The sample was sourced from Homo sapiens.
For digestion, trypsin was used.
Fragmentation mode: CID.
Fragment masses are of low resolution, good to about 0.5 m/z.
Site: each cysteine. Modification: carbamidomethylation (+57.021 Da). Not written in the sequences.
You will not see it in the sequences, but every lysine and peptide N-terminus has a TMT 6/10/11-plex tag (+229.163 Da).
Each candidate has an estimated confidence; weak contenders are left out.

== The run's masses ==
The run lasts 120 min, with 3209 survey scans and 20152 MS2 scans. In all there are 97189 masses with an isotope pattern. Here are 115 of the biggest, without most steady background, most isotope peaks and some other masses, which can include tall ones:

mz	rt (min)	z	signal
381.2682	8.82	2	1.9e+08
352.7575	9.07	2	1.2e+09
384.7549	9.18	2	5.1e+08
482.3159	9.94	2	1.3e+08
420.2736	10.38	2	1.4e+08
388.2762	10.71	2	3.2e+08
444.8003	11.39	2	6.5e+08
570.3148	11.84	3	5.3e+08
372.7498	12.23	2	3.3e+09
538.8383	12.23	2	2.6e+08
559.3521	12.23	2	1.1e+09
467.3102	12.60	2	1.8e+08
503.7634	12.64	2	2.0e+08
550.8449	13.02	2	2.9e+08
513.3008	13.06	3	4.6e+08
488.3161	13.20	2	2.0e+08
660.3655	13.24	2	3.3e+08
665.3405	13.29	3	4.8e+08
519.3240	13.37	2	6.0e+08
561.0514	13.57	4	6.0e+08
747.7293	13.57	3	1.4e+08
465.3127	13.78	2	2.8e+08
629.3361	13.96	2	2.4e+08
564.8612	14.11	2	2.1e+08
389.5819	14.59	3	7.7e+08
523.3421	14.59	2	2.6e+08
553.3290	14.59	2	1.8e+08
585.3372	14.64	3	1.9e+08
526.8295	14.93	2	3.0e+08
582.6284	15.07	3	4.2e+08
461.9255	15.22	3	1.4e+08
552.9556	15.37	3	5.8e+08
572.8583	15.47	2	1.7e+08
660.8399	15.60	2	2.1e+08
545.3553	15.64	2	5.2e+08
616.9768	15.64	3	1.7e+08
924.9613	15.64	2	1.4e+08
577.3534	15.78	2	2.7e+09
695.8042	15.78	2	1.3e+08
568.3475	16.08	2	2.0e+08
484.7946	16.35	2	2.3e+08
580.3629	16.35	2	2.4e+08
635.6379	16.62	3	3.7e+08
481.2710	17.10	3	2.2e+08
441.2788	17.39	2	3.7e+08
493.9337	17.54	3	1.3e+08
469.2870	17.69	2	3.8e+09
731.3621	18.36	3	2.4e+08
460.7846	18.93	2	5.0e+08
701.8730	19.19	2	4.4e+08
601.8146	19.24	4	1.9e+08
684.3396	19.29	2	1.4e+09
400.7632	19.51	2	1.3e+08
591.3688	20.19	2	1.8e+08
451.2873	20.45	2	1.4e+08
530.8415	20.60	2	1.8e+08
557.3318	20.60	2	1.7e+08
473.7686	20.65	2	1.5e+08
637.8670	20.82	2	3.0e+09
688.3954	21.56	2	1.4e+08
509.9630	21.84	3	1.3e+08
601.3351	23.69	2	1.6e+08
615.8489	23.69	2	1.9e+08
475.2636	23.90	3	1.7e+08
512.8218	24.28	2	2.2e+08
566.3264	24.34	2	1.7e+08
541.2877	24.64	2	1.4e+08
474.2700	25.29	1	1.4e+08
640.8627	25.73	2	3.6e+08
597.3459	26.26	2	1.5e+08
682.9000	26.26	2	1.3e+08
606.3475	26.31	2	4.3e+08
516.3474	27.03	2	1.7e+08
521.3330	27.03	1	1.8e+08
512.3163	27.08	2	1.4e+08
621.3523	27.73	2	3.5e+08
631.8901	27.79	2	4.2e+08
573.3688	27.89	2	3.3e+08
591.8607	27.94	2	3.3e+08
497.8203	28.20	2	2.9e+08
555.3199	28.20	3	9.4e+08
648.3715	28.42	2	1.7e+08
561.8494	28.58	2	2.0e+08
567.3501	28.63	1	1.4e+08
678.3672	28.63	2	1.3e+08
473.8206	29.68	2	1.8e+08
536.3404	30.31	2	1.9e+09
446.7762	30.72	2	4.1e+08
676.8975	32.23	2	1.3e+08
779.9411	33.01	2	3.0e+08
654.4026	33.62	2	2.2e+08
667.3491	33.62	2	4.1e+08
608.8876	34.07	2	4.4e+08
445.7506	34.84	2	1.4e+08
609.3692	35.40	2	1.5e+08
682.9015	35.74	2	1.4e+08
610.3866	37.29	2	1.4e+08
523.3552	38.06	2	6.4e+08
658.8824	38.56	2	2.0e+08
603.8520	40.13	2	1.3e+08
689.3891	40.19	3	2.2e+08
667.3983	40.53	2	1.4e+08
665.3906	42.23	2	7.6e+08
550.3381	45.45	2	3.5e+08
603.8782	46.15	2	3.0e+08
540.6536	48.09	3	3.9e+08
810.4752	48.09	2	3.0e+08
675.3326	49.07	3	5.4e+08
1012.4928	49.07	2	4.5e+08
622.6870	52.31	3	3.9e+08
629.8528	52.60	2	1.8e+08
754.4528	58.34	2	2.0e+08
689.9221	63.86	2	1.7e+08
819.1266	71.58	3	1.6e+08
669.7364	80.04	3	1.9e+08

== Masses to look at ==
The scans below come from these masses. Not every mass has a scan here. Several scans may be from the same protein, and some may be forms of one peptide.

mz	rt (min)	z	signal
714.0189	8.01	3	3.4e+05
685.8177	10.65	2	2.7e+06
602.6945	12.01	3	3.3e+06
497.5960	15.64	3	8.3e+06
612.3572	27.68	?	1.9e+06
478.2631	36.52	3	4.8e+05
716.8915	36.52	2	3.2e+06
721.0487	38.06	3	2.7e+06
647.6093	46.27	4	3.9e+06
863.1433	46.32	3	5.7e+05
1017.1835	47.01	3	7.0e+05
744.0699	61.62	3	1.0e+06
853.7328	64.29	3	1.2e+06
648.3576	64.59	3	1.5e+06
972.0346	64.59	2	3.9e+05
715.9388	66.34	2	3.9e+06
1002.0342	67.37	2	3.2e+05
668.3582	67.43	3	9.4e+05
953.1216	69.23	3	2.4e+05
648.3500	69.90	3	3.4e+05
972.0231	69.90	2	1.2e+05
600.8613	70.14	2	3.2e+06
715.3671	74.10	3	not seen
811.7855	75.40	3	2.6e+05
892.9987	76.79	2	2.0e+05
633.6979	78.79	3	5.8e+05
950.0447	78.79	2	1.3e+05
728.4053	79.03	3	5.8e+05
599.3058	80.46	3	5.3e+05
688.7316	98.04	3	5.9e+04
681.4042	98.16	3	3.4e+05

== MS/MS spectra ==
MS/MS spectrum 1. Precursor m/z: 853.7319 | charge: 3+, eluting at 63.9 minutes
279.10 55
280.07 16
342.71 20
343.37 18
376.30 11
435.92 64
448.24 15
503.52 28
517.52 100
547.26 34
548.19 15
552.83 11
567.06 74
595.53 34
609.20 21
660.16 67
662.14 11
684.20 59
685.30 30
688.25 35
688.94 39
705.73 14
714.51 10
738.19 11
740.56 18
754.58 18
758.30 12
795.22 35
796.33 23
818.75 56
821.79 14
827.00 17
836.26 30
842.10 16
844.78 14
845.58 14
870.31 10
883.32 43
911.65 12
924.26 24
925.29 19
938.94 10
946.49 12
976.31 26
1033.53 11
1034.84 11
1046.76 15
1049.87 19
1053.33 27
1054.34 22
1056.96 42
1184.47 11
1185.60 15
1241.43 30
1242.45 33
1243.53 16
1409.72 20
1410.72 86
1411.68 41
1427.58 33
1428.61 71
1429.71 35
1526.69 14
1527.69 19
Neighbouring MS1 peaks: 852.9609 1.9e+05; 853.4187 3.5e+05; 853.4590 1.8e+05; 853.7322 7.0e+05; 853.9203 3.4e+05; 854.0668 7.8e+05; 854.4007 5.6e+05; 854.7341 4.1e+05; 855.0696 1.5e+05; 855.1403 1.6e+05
Fragment ions: 342.71 b4++, 435.92 b5++, 448.24 b2, 517.52 b6++, 547.26 b3, 548.19 b3 M+1, 567.06 b7++, 595.53 b8++, 609.20 y5, 684.20 b4, 685.30 b4 M+1, 688.25 b10++, 705.73 y13-NH3++ or y13-H2O++, 714.51 y13++, 738.19 y6, 795.22 y7, 796.33 y7 M+1, 818.75 b12++, 845.58 y15++, 870.31 b5, 883.32 b13++, 911.65 b14++, 924.26 y8, 976.31 b15++, 1033.53 b6, 1049.87 b16++, 1053.33 y9, 1054.34 y9 M+1, 1056.96 y18++, 1184.47 y10, 1241.43 y11, 1427.58 y13, 1526.69 y14
Putative peptide: AFVHWYVGEGMEEGEFSEAR (0.99)

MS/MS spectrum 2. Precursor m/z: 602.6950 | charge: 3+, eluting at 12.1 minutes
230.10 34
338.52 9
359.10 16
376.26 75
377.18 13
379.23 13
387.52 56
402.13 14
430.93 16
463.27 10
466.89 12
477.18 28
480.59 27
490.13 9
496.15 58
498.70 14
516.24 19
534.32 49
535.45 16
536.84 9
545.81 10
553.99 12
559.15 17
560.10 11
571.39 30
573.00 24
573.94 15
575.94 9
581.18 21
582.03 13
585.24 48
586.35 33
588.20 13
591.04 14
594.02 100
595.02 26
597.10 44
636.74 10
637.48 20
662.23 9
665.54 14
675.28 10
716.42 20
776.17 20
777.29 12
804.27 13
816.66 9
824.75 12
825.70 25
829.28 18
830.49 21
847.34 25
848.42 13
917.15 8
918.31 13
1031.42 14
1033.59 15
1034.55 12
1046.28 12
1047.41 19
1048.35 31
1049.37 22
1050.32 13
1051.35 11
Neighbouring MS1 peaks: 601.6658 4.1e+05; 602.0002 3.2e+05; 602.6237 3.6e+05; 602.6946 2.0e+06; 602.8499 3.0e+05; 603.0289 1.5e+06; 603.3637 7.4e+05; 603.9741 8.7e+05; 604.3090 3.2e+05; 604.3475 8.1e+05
Fragment ions: 359.10 y1-NH3, 376.26 y1, 377.18 y1 M+1, 387.52 b3++, 430.93 b4++, 477.18 y2, 516.24 y3-H2O or b6++, 534.32 y3, 535.45 y3 M+1, 573.00 b7++, 636.74 b8++, 662.23 y4, 665.54 b9++, 776.17 y5, 777.29 y5 M+1, 847.34 y6, 848.42 y6 M+1, 1033.59 y8, 1034.55 y8 M+1
Putative peptide: KADSVANQGTK (0.95)

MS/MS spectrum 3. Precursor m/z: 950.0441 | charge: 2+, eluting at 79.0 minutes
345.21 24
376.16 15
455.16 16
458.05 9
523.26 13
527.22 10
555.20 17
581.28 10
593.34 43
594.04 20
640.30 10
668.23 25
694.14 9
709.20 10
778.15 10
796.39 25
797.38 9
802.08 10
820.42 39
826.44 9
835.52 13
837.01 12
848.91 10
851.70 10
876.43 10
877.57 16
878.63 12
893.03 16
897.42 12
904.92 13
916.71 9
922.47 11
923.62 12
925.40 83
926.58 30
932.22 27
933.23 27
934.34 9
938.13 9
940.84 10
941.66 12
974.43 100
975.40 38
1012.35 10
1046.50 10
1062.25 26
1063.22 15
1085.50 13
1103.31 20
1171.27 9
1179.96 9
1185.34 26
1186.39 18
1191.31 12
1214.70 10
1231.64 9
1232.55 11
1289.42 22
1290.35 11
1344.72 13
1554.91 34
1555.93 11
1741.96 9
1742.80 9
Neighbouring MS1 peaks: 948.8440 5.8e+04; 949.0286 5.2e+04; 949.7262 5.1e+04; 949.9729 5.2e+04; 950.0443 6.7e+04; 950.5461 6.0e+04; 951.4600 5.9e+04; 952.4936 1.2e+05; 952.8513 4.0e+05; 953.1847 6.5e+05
Fragment ions: 345.21 b1, 376.16 y1, 523.26 y2, 527.22 a3, 555.20 b3, 640.30 a4, 668.23 b4, 709.20 y3, 778.15 y11++ or b5-H2O, 796.39 b5, 797.38 b5 M+1, 877.57 y5, 925.40 b6, 926.58 b6 M+1, 940.84 prec-H2O++, 974.43 y6, 975.40 y6 M+1, 1085.50 y7-H2O, 1103.31 y7, 1231.64 y8, 1344.72 y9, 1554.91 y11, 1555.93 y11 M+1
Putative peptide: DPLLQEPPAWFK (0.99)

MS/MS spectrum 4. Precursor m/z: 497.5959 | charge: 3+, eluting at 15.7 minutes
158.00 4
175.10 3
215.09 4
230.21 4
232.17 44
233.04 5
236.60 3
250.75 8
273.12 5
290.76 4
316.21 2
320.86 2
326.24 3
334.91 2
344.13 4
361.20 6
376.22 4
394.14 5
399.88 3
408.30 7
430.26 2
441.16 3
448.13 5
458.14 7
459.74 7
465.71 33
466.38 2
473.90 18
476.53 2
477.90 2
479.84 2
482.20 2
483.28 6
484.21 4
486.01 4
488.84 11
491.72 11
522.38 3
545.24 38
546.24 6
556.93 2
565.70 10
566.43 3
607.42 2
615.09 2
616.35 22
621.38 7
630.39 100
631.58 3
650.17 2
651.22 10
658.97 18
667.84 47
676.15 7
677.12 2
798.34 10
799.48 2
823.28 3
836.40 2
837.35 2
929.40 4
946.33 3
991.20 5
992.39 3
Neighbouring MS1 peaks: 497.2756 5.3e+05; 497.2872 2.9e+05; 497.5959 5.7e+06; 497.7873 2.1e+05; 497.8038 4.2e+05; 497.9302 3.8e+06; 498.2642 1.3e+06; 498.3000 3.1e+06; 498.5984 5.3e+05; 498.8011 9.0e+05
Fragment ions: 175.10 y1, 215.09 y2-NH3, 232.17 y2, 273.12 y5++, 316.21 a1, 361.20 y3, 408.30 b5++, 448.13 y4, 473.90 b6++, 483.28 b2-NH3, 491.72 prec-H2O+++, 522.38 b7++, 545.24 y5, 546.24 y5 M+1, 630.39 b9++, 651.22 b4-NH3, 658.97 b10++, 676.15 y6, 677.12 y6 M+1, 798.34 b5-NH3, 799.48 b5-NH3 M+1, 823.28 y7, 946.33 b6
Putative peptide: NRPAFMPSEGR (0.99)

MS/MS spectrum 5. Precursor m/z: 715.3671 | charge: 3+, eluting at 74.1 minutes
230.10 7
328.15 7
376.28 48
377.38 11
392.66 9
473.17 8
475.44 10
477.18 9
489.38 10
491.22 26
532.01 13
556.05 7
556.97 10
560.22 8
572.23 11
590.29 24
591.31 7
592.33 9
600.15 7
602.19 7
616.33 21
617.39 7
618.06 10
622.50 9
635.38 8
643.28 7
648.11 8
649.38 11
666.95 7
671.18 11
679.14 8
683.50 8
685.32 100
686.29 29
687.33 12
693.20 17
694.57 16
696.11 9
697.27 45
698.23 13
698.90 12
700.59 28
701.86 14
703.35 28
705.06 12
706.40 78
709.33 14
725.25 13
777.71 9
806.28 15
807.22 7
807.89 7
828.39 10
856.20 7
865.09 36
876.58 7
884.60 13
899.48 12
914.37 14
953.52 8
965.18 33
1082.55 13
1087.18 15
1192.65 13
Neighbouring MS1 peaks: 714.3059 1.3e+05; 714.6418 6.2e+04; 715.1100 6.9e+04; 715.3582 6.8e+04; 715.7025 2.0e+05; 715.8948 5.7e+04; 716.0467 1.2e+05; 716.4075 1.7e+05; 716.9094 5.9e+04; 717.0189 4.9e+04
Fragment ions: 376.28 y1, 377.38 y1 M+1, 392.66 y5++, 473.17 y2-H2O, 491.22 y2, 532.01 y7++, 572.23 y3-H2O, 590.29 y3, 591.31 y3 M+1, 693.20 b4, 777.71 b11++, 806.28 b5, 807.22 b5 M+1, 899.48 y6, 953.52 b6, 1082.55 b7
Putative peptide: NMFALFEYN[Deamidated]GHVDK (0.98)

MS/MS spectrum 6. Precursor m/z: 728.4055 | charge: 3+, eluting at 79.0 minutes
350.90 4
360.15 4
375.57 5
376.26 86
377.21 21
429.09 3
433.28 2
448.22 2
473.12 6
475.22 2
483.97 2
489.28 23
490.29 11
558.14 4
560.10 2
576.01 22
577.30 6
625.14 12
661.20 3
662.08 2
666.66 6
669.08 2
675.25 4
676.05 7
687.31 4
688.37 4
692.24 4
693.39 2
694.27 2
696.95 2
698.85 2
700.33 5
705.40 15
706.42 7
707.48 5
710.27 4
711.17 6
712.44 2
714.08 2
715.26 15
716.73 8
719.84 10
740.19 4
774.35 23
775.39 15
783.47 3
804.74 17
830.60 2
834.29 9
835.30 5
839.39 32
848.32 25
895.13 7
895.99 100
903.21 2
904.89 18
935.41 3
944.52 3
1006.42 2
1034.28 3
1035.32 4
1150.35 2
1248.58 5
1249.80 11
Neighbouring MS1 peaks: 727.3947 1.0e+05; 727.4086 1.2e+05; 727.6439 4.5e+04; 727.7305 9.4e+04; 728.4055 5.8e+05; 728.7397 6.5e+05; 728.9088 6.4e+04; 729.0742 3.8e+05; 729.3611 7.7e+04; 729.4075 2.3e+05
Fragment ions: 376.26 y1, 489.28 y2, 625.14 b9++, 688.37 y4-NH3, 705.40 y4, 706.42 y4 M+1, 774.35 b5, 804.74 b12++, 834.29 y5, 835.30 y5 M+1, 848.32 b13++, 904.89 b14++, 935.41 y6, 1248.58 b9
Putative peptide: FLGNLPYDVTEESIK (0.99)

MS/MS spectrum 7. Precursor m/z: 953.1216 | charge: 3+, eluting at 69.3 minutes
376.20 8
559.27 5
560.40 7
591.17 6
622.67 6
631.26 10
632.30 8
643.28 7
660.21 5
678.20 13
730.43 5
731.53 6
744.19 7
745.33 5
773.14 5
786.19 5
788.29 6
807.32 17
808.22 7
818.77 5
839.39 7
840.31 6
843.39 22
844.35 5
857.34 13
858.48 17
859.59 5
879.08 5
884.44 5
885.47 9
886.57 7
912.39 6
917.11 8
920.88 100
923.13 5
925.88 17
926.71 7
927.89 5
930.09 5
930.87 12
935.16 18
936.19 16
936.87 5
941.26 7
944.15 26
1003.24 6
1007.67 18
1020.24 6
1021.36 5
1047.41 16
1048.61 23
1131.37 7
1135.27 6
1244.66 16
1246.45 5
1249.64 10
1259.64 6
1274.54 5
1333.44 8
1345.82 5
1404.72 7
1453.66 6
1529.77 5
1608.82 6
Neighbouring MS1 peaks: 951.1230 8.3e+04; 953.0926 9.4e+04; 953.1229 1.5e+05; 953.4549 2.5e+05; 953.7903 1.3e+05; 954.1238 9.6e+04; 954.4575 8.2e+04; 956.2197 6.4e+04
Fragment ions: 591.17 y5, 643.28 b3, 660.21 y6-H2O, 678.20 y6, 730.43 b4, 807.32 y7, 808.22 y7 M+1, 843.39 b5, 844.35 b5 M+1, 917.11 b13-H2O++, 925.88 b13++, 1007.67 y17++ or y9, 1131.37 b7, 1135.27 y10, 1244.66 b8, 1249.64 y11, 1333.44 b21-H2O++ or b21-NH3++, 1404.72 b9, 1453.66 y13, 1608.82 b11
Putative peptide: WVQSICQICGFNQAEESTDSLR (0.99)

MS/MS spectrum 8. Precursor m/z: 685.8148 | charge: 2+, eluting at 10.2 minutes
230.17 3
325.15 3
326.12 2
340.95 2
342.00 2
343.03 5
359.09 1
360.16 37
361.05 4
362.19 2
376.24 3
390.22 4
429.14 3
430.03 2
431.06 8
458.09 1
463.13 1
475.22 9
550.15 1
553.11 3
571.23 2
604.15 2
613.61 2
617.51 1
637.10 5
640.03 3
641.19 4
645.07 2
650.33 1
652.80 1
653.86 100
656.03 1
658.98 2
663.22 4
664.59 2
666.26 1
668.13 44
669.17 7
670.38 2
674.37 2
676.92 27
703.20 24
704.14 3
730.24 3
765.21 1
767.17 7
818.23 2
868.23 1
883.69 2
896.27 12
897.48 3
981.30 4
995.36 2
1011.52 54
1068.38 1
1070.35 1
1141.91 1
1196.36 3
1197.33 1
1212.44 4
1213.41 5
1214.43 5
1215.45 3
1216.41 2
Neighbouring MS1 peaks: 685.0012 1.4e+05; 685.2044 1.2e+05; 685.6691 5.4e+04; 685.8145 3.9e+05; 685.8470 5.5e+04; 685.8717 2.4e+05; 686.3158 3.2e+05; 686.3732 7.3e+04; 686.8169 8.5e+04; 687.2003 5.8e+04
Fragment ions: 360.16 y3, 361.05 y3 M+1, 390.22 b1, 475.22 y4, 553.11 b2, 640.03 a3, 668.13 b3, 669.17 b3 M+1, 676.92 prec-H2O++, 703.20 y6, 704.14 y6 M+1, 767.17 b4, 818.23 y7, 896.27 b5, 981.30 y8, 1011.52 b6, 1196.36 b8, 1197.33 b8 M+1
Putative peptide: CYDVEDGQR (0.99)

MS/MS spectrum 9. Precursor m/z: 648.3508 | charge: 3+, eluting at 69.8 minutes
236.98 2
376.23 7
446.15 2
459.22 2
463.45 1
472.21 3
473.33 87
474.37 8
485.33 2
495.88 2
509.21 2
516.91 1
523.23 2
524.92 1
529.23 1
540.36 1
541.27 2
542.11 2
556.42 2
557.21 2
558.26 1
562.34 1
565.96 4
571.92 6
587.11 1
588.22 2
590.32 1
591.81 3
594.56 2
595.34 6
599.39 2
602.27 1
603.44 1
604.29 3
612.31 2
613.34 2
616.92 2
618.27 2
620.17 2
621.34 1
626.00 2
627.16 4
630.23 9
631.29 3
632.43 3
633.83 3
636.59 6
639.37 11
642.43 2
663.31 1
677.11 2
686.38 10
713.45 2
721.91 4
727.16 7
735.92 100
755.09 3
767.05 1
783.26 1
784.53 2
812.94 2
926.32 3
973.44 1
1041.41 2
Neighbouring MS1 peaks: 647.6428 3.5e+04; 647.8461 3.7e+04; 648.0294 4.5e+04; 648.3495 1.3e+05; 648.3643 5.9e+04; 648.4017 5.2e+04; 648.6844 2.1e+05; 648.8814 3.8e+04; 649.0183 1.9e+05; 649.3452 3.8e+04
Fragment ions: 376.23 y1, 473.33 y2, 474.37 y2 M+1, 565.96 y8++, 571.92 b7++, 630.23 y9-H2O++, 639.37 y9++, 686.38 y4, 735.92 b10++, 926.32 b5, 1041.41 b6
Putative peptide: LYCFLDTDNVPK (0.99)

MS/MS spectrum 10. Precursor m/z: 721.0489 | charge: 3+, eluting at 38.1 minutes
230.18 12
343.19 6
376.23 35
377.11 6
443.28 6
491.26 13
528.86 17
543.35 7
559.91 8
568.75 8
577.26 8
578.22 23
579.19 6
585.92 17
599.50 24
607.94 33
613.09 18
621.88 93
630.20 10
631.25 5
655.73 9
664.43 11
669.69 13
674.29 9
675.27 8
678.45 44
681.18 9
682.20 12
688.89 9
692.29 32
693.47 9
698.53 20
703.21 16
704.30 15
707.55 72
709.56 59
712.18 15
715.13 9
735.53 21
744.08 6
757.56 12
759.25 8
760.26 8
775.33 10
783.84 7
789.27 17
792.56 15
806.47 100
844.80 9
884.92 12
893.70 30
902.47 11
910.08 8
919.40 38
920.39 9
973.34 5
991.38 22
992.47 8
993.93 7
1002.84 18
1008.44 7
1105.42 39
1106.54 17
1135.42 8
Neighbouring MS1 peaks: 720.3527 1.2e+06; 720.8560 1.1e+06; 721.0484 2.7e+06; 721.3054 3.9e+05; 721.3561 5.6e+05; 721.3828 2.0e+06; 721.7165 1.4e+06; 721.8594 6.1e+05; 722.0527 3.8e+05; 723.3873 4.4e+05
Fragment ions: 343.19 b1, 376.23 y1, 377.11 y1 M+1, 491.26 y2, 528.86 y7++, 543.35 b3, 578.22 y3, 579.19 y3 M+1, 585.92 y8++, 621.88 b9++, 674.29 b4, 678.45 b10++, 692.29 y4, 693.47 y4 M+1, 715.13 prec-H2O+++, 744.08 y11++, 775.33 b5, 789.27 y5-NH3, 792.56 b12++, 806.47 y5, 910.08 y14++, 919.40 y6, 920.39 y6 M+1, 973.34 b7-H2O, 991.38 b7, 992.47 b7 M+1, 1105.42 b8, 1106.54 b8 M+1
Putative peptide: LSIMTSENHLNNSDK (0.99)

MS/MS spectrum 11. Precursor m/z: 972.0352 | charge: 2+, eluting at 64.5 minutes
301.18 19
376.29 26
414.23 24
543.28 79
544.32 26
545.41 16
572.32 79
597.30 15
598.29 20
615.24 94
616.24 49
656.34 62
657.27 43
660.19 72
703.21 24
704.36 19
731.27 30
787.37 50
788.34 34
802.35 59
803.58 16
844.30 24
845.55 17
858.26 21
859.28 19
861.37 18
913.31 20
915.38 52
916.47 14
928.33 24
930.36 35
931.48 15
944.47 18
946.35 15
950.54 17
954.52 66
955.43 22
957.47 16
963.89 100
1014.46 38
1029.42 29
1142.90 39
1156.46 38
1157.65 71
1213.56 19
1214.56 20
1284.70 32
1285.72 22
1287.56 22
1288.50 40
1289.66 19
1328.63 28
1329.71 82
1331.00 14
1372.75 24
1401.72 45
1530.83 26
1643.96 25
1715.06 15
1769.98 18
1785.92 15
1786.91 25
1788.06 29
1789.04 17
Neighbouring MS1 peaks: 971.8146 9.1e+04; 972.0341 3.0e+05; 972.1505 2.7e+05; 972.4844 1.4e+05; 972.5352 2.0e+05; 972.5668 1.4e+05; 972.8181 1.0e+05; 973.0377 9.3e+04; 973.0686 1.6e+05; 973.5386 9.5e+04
Fragment ions: 301.18 b1, 414.23 b2, 543.28 b3, 544.32 b3 M+1, 597.30 y5-H2O, 598.29 y5-NH3, 615.24 y5, 616.24 y5 M+1, 656.34 b4, 787.37 b5, 844.30 b6, 858.26 y7, 944.47 a7, 954.52 b7-H2O or y8-NH3, 963.89 prec-NH3++, 1156.46 y10, 1213.56 b9, 1287.56 y11, 1328.63 b10
Putative peptide: ALELMGQLQDQQALR (0.99)

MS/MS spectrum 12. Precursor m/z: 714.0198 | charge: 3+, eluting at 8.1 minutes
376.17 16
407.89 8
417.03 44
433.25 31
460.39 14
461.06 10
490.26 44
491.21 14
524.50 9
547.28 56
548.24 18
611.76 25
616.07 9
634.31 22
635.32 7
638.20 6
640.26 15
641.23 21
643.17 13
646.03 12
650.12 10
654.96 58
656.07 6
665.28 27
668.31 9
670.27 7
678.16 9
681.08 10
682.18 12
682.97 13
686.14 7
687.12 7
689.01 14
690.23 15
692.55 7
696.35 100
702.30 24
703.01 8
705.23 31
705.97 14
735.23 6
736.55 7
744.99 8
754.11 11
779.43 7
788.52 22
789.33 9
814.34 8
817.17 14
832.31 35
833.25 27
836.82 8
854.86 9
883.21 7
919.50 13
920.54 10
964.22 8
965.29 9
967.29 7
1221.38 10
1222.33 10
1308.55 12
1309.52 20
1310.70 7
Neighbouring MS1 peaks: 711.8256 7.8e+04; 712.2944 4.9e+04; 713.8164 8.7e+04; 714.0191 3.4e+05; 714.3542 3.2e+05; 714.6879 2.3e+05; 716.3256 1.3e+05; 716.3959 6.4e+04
Fragment ions: 376.17 y1, 417.03 y7++ or a2, 433.25 y2, 460.39 y8++, 490.26 y3, 491.21 y3 M+1, 524.50 y9++, 547.28 y4, 548.24 y4 M+1, 611.76 b9++, 634.31 y5, 635.32 y5 M+1, 654.96 b10++, 735.23 y6, 744.99 b12-H2O++, 754.11 b12++, 788.52 b13-H2O++, 832.31 y7, 854.86 b15++, 919.50 y8, 1221.38 b9, 1308.55 b10
Putative peptide: SQSSDTEQ[Deamidated]QSPTSGGGK (0.40); else SQ[Deamidated]SSDTEQQSPTSGGGK (0.30); else SQSSDTEQQ[Deamidated]SPTSGGGK (0.20)
Positional isomers that this scan does not fully resolve.

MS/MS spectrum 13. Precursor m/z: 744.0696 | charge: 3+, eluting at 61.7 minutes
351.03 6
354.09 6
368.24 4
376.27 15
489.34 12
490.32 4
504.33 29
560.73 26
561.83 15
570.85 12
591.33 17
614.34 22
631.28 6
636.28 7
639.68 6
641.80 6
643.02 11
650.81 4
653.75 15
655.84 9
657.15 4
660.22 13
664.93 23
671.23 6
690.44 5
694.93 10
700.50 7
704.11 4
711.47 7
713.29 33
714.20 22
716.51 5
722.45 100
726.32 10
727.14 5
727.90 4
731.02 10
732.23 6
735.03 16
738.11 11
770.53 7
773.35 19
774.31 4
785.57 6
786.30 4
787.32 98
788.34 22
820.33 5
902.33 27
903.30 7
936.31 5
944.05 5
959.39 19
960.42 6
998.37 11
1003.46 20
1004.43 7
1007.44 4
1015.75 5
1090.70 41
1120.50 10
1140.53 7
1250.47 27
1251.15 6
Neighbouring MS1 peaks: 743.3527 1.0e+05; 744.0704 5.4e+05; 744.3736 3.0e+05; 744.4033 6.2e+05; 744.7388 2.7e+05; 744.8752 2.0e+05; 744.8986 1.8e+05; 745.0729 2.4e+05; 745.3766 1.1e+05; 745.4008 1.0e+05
Fragment ions: 376.27 y1, 504.33 y2, 570.85 y8++, 591.33 y3, 614.34 b8++, 636.28 y9++, 655.84 b9-H2O++, 660.22 b4, 664.93 b9++, 690.44 y4, 713.29 b10-H2O++, 722.45 b10++, 738.11 prec-H2O+++, 773.35 b5, 774.31 b5 M+1, 787.32 y5, 788.34 y5 M+1, 820.33 b12++, 902.33 y6, 903.30 y6 M+1, 959.39 b6, 960.42 b6 M+1, 1003.46 y7, 1004.43 y7 M+1, 1090.70 b7, 1140.53 y8
Putative peptide: TSLELWMHTDPVSQK (0.99)

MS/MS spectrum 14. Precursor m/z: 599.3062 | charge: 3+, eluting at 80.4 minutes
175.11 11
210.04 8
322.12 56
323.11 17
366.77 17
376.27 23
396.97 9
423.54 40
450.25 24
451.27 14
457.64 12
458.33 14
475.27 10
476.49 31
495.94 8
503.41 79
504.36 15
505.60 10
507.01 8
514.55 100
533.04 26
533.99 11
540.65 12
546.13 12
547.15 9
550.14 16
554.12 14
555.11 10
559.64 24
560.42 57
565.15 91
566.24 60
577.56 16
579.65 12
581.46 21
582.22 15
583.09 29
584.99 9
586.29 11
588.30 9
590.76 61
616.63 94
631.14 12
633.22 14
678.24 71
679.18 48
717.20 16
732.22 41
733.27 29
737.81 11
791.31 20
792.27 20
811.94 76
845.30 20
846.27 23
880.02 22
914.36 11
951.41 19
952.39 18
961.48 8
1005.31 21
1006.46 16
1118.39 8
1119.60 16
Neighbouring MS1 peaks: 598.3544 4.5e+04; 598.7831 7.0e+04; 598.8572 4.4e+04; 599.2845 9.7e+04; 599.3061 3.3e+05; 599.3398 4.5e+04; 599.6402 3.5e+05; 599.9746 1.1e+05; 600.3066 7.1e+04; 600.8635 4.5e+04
Fragment ions: 175.11 y1, 322.12 y2, 450.25 y3, 476.49 y7++, 503.41 b6++, 559.64 b7++, 565.15 y4, 616.63 b8++, 633.22 b3, 678.24 y5, 732.22 b4, 737.81 b10++, 791.31 y6, 845.30 b5, 951.41 y7, 1005.31 b6, 1006.46 b6 M+1, 1118.39 b7
Putative peptide: NCEVLCLIDQFR (0.99)

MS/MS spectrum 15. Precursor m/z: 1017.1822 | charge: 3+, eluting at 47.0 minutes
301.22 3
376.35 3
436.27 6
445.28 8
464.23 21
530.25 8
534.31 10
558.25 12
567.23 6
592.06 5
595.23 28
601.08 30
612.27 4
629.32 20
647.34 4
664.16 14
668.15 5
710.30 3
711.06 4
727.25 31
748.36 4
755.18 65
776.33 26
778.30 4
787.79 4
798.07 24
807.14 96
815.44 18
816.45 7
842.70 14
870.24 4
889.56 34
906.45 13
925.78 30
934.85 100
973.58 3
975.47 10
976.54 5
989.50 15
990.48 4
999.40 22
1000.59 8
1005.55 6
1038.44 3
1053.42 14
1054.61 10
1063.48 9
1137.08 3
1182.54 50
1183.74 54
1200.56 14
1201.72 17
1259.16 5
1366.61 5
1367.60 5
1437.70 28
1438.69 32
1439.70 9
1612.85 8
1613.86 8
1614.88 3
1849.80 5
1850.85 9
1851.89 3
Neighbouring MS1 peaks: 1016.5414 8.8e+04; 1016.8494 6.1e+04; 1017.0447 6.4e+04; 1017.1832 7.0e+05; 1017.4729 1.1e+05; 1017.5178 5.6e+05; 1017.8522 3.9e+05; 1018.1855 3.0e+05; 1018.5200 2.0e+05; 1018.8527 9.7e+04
Fragment ions: 376.35 y1, 534.31 y3, 601.08 y10++, 629.32 y4-H2O, 647.34 y4, 778.30 b6, 798.07 y16-H2O++, 807.14 y16++, 815.44 y6, 816.45 y6 M+1, 842.70 y17++, 925.78 b19++, 934.85 y19++, 975.47 y7, 976.54 y7 M+1, 999.40 y20++, 1038.44 b22++, 1053.42 b9, 1054.61 b9 M+1, 1063.48 y22++, 1182.54 b10, 1200.56 y10, 1366.61 b12, 1367.60 y28++, 1437.70 b13, 1438.69 b13 M+1, 1612.85 y16, 1613.86 y16 M+1, 1849.80 b19, 1850.85 y19-NH3, 1851.89 y19-NH3 M+1
Putative peptide: SISSSSFGAEPSAPGGGGSPGACPALGTK (0.90)

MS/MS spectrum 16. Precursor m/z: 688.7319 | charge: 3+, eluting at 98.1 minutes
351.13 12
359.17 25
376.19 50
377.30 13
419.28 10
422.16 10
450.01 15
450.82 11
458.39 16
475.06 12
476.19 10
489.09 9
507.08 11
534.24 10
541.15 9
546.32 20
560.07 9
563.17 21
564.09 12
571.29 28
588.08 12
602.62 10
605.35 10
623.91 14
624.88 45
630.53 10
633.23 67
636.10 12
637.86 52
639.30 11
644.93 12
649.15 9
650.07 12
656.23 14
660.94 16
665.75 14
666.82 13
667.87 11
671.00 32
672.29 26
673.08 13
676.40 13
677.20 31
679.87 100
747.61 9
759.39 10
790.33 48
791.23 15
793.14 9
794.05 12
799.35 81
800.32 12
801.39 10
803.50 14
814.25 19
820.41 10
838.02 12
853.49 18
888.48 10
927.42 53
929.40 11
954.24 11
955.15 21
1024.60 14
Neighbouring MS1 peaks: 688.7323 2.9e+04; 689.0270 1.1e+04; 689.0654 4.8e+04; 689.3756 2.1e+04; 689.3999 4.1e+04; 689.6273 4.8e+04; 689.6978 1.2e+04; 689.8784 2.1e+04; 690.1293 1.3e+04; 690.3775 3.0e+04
Fragment ions: 359.17 b1, 376.19 y1, 377.30 y1 M+1, 546.32 y3, 571.29 b3, 633.23 y9++, 637.86 b9++, 677.20 y4, 747.61 y11++, 790.33 y5, 791.23 y5 M+1, 799.35 b5, 800.32 b5 M+1, 853.49 y13++, 927.42 y6 or b6
Putative peptide: EVIIDQLPDLMGLK with a sodium ion in place of a proton (+21.982 Da) (unlocalised) (0.90)

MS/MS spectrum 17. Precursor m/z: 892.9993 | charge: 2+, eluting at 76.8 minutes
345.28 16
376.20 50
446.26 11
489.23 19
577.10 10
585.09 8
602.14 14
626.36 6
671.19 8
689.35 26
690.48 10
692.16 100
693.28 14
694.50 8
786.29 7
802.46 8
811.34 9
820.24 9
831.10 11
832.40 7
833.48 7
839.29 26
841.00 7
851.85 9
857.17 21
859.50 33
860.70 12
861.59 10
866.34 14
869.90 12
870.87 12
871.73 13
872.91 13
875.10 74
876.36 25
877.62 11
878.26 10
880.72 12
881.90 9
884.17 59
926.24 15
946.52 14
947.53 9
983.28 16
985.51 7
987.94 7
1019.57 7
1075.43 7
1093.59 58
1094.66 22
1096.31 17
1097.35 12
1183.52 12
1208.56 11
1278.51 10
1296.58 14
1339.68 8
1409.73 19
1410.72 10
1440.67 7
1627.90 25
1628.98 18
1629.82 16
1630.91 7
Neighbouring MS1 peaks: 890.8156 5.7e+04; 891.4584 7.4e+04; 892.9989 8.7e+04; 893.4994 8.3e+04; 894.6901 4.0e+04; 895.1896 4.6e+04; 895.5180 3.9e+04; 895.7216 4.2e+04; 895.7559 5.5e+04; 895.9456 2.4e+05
Fragment ions: 376.20 y1, 446.26 b2, 489.23 y2, 577.10 b3, 689.35 y4, 690.48 y4 M+1, 692.16 b4, 693.28 b4 M+1, 802.46 y5, 811.34 a5, 839.29 b5, 859.50 y6, 860.70 y6 M+1, 884.17 prec-H2O++, 926.24 b6, 946.52 y7, 947.53 y7 M+1, 983.28 b7, 1075.43 y8-H2O, 1093.59 y8, 1094.66 y8 M+1, 1096.31 b8, 1097.35 b8 M+1, 1183.52 b9, 1208.56 y9, 1278.51 b10-H2O, 1296.58 b10, 1339.68 y10, 1409.73 b11, 1410.72 b11 M+1, 1440.67 y11
Putative peptide: DTMDFSGLSLIK (0.99)

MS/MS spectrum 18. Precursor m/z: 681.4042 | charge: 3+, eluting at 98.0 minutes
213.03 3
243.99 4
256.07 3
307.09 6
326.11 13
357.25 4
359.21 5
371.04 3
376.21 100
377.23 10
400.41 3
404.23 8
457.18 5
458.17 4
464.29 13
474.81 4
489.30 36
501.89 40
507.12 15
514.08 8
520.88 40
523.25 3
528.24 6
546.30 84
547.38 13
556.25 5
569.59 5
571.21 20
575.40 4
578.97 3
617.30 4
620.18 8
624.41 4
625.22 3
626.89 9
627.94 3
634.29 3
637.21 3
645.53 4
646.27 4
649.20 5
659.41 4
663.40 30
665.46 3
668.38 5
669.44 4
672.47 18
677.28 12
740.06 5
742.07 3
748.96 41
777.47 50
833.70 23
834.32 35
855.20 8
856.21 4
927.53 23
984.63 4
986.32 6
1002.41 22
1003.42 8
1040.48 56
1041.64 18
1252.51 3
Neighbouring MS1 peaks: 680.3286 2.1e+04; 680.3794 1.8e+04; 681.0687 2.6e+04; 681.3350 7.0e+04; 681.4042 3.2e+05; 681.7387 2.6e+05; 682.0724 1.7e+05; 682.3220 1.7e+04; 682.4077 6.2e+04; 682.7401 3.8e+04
Against scan 16, the neutral mass is about 21.98 Da lighter. The peaks in common include that scan's b3, y1, y3 and y4. Shifted by that mass, divided by the ion's charge: scan 16's b9++ to 626.89.
Fragment ions: 376.21 y1, 377.23 y1 M+1, 464.29 b6++, 489.30 y2, 501.89 y7++, 520.88 b7++, 528.24 y3-H2O, 546.30 y3, 547.38 y3 M+1, 571.21 b3, 626.89 b9++, 659.41 y4-H2O, 677.28 y4, 748.96 b11++, 777.47 b12++, 834.32 b13++, 927.53 b6, 1002.41 y7, 1003.42 y7 M+1, 1040.48 b7, 1041.64 b7 M+1, 1252.51 b9
Putative peptide: EVIIDQLPDLMGLK (0.99)

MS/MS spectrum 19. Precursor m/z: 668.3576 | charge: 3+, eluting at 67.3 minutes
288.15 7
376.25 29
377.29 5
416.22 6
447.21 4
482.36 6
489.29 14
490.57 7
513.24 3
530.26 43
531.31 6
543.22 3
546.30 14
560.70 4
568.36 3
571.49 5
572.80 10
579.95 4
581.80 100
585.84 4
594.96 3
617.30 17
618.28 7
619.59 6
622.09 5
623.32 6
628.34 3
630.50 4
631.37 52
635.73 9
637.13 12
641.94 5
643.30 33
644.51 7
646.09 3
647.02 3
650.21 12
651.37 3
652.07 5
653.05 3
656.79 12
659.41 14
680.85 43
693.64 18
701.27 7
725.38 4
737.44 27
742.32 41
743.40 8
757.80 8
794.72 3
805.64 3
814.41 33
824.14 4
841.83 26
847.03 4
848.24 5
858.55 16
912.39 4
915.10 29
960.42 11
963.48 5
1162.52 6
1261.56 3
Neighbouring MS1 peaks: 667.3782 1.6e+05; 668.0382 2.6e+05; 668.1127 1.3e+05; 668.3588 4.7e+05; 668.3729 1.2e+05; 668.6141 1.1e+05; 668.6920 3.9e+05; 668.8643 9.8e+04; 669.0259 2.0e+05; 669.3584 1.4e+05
Fragment ions: 288.15 y2, 416.22 y3, 513.24 y4-NH3, 530.26 y4, 531.31 y4 M+1, 546.30 b7++, 572.80 b8-H2O++, 581.80 b8++, 631.37 b9++, 643.30 y5, 652.07 y11++, 680.85 b10++, 701.27 b4, 725.38 y6-NH3, 737.44 b11++, 742.32 y6, 743.40 y6 M+1, 848.24 b5, 858.55 b13++, 912.39 y8, 915.10 b14++, 963.48 b6, 1162.52 b8, 1261.56 b9
Putative peptide: MPDQFDQAVVLNQLR (0.99)

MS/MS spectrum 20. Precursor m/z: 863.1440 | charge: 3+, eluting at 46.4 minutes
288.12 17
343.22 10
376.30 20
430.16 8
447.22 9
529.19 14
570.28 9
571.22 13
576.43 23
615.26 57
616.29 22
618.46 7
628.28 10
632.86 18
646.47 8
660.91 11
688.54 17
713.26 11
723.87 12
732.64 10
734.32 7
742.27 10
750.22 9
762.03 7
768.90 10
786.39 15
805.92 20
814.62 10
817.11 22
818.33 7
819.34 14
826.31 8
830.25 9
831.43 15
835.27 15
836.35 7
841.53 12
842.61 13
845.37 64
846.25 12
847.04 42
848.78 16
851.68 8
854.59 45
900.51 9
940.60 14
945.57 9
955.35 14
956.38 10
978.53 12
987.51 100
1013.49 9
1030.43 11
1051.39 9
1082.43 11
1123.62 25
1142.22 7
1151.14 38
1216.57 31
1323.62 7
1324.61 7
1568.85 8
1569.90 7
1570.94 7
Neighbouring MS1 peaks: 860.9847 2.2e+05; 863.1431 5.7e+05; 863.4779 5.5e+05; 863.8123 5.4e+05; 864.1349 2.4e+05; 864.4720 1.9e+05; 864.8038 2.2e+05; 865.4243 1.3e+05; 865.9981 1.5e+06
Fragment ions: 288.12 y2, 343.22 b1, 430.16 b2, 529.19 b3, 615.26 y5, 616.29 y5 M+1, 628.28 b4, 660.91 y11++, 713.26 y6-NH3, 742.27 b5, 768.90 b12++ or y13++, 817.11 y14++ or y7, 841.53 b6, 955.35 b7, 956.38 b7 M+1, 987.51 b16++, 1030.43 y18++, 1051.39 y9
Putative peptide: ISVVNVNPTNIRPHSDTPEIR (0.99)

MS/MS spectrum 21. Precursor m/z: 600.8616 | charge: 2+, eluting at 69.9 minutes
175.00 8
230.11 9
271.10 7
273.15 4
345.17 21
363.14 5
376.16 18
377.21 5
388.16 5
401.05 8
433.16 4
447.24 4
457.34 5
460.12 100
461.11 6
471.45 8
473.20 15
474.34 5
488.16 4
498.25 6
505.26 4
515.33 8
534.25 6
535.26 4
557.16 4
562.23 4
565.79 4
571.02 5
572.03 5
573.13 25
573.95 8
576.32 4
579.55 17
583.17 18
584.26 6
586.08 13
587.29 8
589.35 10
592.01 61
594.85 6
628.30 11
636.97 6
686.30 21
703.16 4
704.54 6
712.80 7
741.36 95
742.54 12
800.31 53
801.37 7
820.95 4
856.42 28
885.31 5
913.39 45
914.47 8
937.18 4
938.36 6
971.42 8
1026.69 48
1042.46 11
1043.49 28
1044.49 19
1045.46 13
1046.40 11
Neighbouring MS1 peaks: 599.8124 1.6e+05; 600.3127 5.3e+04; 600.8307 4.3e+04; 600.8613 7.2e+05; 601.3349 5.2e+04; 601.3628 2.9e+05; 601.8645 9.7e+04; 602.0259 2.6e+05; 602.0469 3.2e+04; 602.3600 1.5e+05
Fragment ions: 175.00 y1, 271.10 y2-NH3, 345.17 b1, 401.05 y3, 460.12 b2, 461.11 b2 M+1, 498.25 y4-NH3, 515.33 y4, 573.13 b3, 573.95 b3 M+1, 592.01 prec-H2O++, 628.30 y5, 686.30 b4, 741.36 y6, 742.54 y6 M+1, 800.31 b5, 801.37 b5 M+1, 856.42 y7, 913.39 b6, 914.47 b6 M+1, 1026.69 b7
Putative peptide: DDLLNLLR (0.99)

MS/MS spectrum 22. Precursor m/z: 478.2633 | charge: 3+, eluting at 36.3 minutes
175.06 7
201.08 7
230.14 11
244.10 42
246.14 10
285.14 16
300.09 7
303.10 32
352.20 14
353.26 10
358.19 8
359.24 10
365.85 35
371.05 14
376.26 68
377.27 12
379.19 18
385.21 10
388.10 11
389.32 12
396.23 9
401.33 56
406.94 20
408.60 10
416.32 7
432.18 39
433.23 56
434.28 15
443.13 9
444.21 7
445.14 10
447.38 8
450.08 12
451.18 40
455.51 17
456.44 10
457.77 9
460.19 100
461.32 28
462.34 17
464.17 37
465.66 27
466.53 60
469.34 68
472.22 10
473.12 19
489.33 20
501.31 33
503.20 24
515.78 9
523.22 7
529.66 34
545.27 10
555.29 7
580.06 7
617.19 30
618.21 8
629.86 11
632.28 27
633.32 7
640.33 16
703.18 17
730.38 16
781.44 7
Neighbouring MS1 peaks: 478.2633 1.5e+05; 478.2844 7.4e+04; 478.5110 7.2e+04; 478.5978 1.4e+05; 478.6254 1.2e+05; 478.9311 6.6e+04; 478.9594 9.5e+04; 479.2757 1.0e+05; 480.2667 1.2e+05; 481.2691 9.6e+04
Fragment ions: 175.06 y1, 246.14 y2, 352.20 y6++, 365.85 b5++, 401.33 b6++, 408.60 y7++, 432.18 y3, 445.14 b2, 465.66 b7++, 472.22 prec-H2O+++, 501.31 b8++, 503.20 y4, 545.27 y10++, 617.19 b4, 618.21 b4 M+1, 629.86 b10++, 632.28 y5, 633.32 y5 M+1, 730.38 b5
Putative peptide: NTTAIAEAWAR (0.99)

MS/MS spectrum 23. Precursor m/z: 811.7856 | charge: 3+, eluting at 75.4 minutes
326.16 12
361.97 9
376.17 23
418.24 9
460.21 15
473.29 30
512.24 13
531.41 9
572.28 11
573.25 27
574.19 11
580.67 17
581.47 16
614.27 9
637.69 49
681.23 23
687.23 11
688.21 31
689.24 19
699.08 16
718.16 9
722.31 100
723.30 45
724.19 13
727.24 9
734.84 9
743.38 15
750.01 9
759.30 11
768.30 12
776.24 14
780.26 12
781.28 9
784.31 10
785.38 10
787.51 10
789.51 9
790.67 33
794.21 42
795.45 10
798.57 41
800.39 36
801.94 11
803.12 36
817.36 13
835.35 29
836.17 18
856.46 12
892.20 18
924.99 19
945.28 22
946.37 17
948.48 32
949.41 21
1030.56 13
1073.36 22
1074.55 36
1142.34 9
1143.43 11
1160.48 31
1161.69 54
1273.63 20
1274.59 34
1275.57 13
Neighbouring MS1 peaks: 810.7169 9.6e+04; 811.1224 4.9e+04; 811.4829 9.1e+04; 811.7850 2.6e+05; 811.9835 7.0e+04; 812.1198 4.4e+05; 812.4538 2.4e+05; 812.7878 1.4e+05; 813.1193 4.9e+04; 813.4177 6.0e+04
Fragment ions: 418.24 y7++, 460.21 b2, 512.24 y4, 531.41 y9++, 573.25 b3, 574.19 b3 M+1, 637.69 y11++, 687.23 b10++, 688.21 b4, 722.31 y6, 723.30 y6 M+1, 743.38 b11++, 800.39 b12++, 817.36 b5 or y7-H2O, 835.35 y7, 836.17 y7 M+1, 856.46 b13++, 945.28 b6, 948.48 y8, 949.41 y8 M+1, 1073.36 b7 or b17++, 1143.43 b8-NH3, 1160.48 b8, 1273.63 y11
Putative peptide: MVIDEQQSPDIILPIHSLR (0.99)

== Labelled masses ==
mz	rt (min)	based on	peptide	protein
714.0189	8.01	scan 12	SQSSDTEQ[Deamidated]QSPTSGGGK (site uncertain)	EIF4B
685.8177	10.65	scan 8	CYDVEDGQR	TM9SF2
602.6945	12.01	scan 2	KADSVANQGTK	RRBP1
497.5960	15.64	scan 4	NRPAFMPSEGR	ACTN1
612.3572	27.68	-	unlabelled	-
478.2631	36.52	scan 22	NTTAIAEAWAR	TUBA1B (or a close relative)
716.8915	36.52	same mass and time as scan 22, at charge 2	NTTAIAEAWAR	TUBA1B (or a close relative)
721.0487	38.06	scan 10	LSIMTSENHLNNSDK	FERMT2
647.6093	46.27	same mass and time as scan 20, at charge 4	ISVVNVNPTNIRPHSDTPEIR	TNIK
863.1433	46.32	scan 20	ISVVNVNPTNIRPHSDTPEIR	TNIK
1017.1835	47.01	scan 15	SISSSSFGAEPSAPGGGGSPGACPALGTK	RTN3
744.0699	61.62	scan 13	TSLELWMHTDPVSQK	NCSTN
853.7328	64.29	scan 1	AFVHWYVGEGMEEGEFSEAR	TUBA1B (or a close relative)
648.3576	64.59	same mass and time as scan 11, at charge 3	ALELMGQLQDQQALR	HIP1R
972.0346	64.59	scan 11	ALELMGQLQDQQALR	HIP1R
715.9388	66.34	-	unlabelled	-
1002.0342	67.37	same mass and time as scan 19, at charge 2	MPDQFDQAVVLNQLR	MYO10
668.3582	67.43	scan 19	MPDQFDQAVVLNQLR	MYO10
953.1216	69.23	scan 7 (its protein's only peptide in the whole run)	WVQSICQICGFNQAEESTDSLR	GAB2 (rests on one peptide)
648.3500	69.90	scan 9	LYCFLDTDNVPK	MYO10
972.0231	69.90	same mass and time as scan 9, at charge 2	LYCFLDTDNVPK	MYO10
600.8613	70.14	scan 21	DDLLNLLR	MYO10
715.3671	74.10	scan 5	NMFALFEYN[Deamidated]GHVDK	MYO10
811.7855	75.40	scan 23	MVIDEQQSPDIILPIHSLR	LRP6
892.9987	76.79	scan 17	DTMDFSGLSLIK	HIP1R
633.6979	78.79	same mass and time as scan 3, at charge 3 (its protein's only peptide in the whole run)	DPLLQEPPAWFK	TMEM97 (rests on one peptide)
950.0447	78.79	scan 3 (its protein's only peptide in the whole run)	DPLLQEPPAWFK	TMEM97 (rests on one peptide)
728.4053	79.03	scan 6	FLGNLPYDVTEESIK	EIF4B
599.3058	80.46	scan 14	NCEVLCLIDQFR	LRP6
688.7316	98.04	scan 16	EVIIDQLPDLMGLK with a sodium ion in place of a proton (+21.982 Da); the site is not settled	LRP6
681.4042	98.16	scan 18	EVIIDQLPDLMGLK	LRP6

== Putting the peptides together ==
- Scans 1 and 22: 2 peptides of Tubulin alpha-1B chain (TUBA1B, P68363). These scans cover residues 380-390 and 403-422 of its 451 residues. Each could also come from a close relative.
- Scans 5, 9, 19 and 21: 4 peptides of Unconventional myosin-X (MYO10, Q9HD67). These scans cover residues 570-577, 644-658, 1740-1753 and 1788-1799 of its 2058 residues.
- Scans 6 and 12: 2 peptides of Eukaryotic translation initiation factor 4B (EIF4B, P23588). These scans cover residues 99-113 and 495-511 of its 611 residues.
- Scans 11 and 17: 2 peptides of Huntingtin-interacting protein 1-related protein (HIP1R, O75146). These scans cover residues 732-746 and 964-975 of its 1068 residues.
- Scans 14, 16, 18 and 23: 3 peptides of Low-density lipoprotein receptor-related protein 6 (LRP6, O75581). These scans cover residues 566-579, 947-965 and 1321-1332 of its 1613 residues.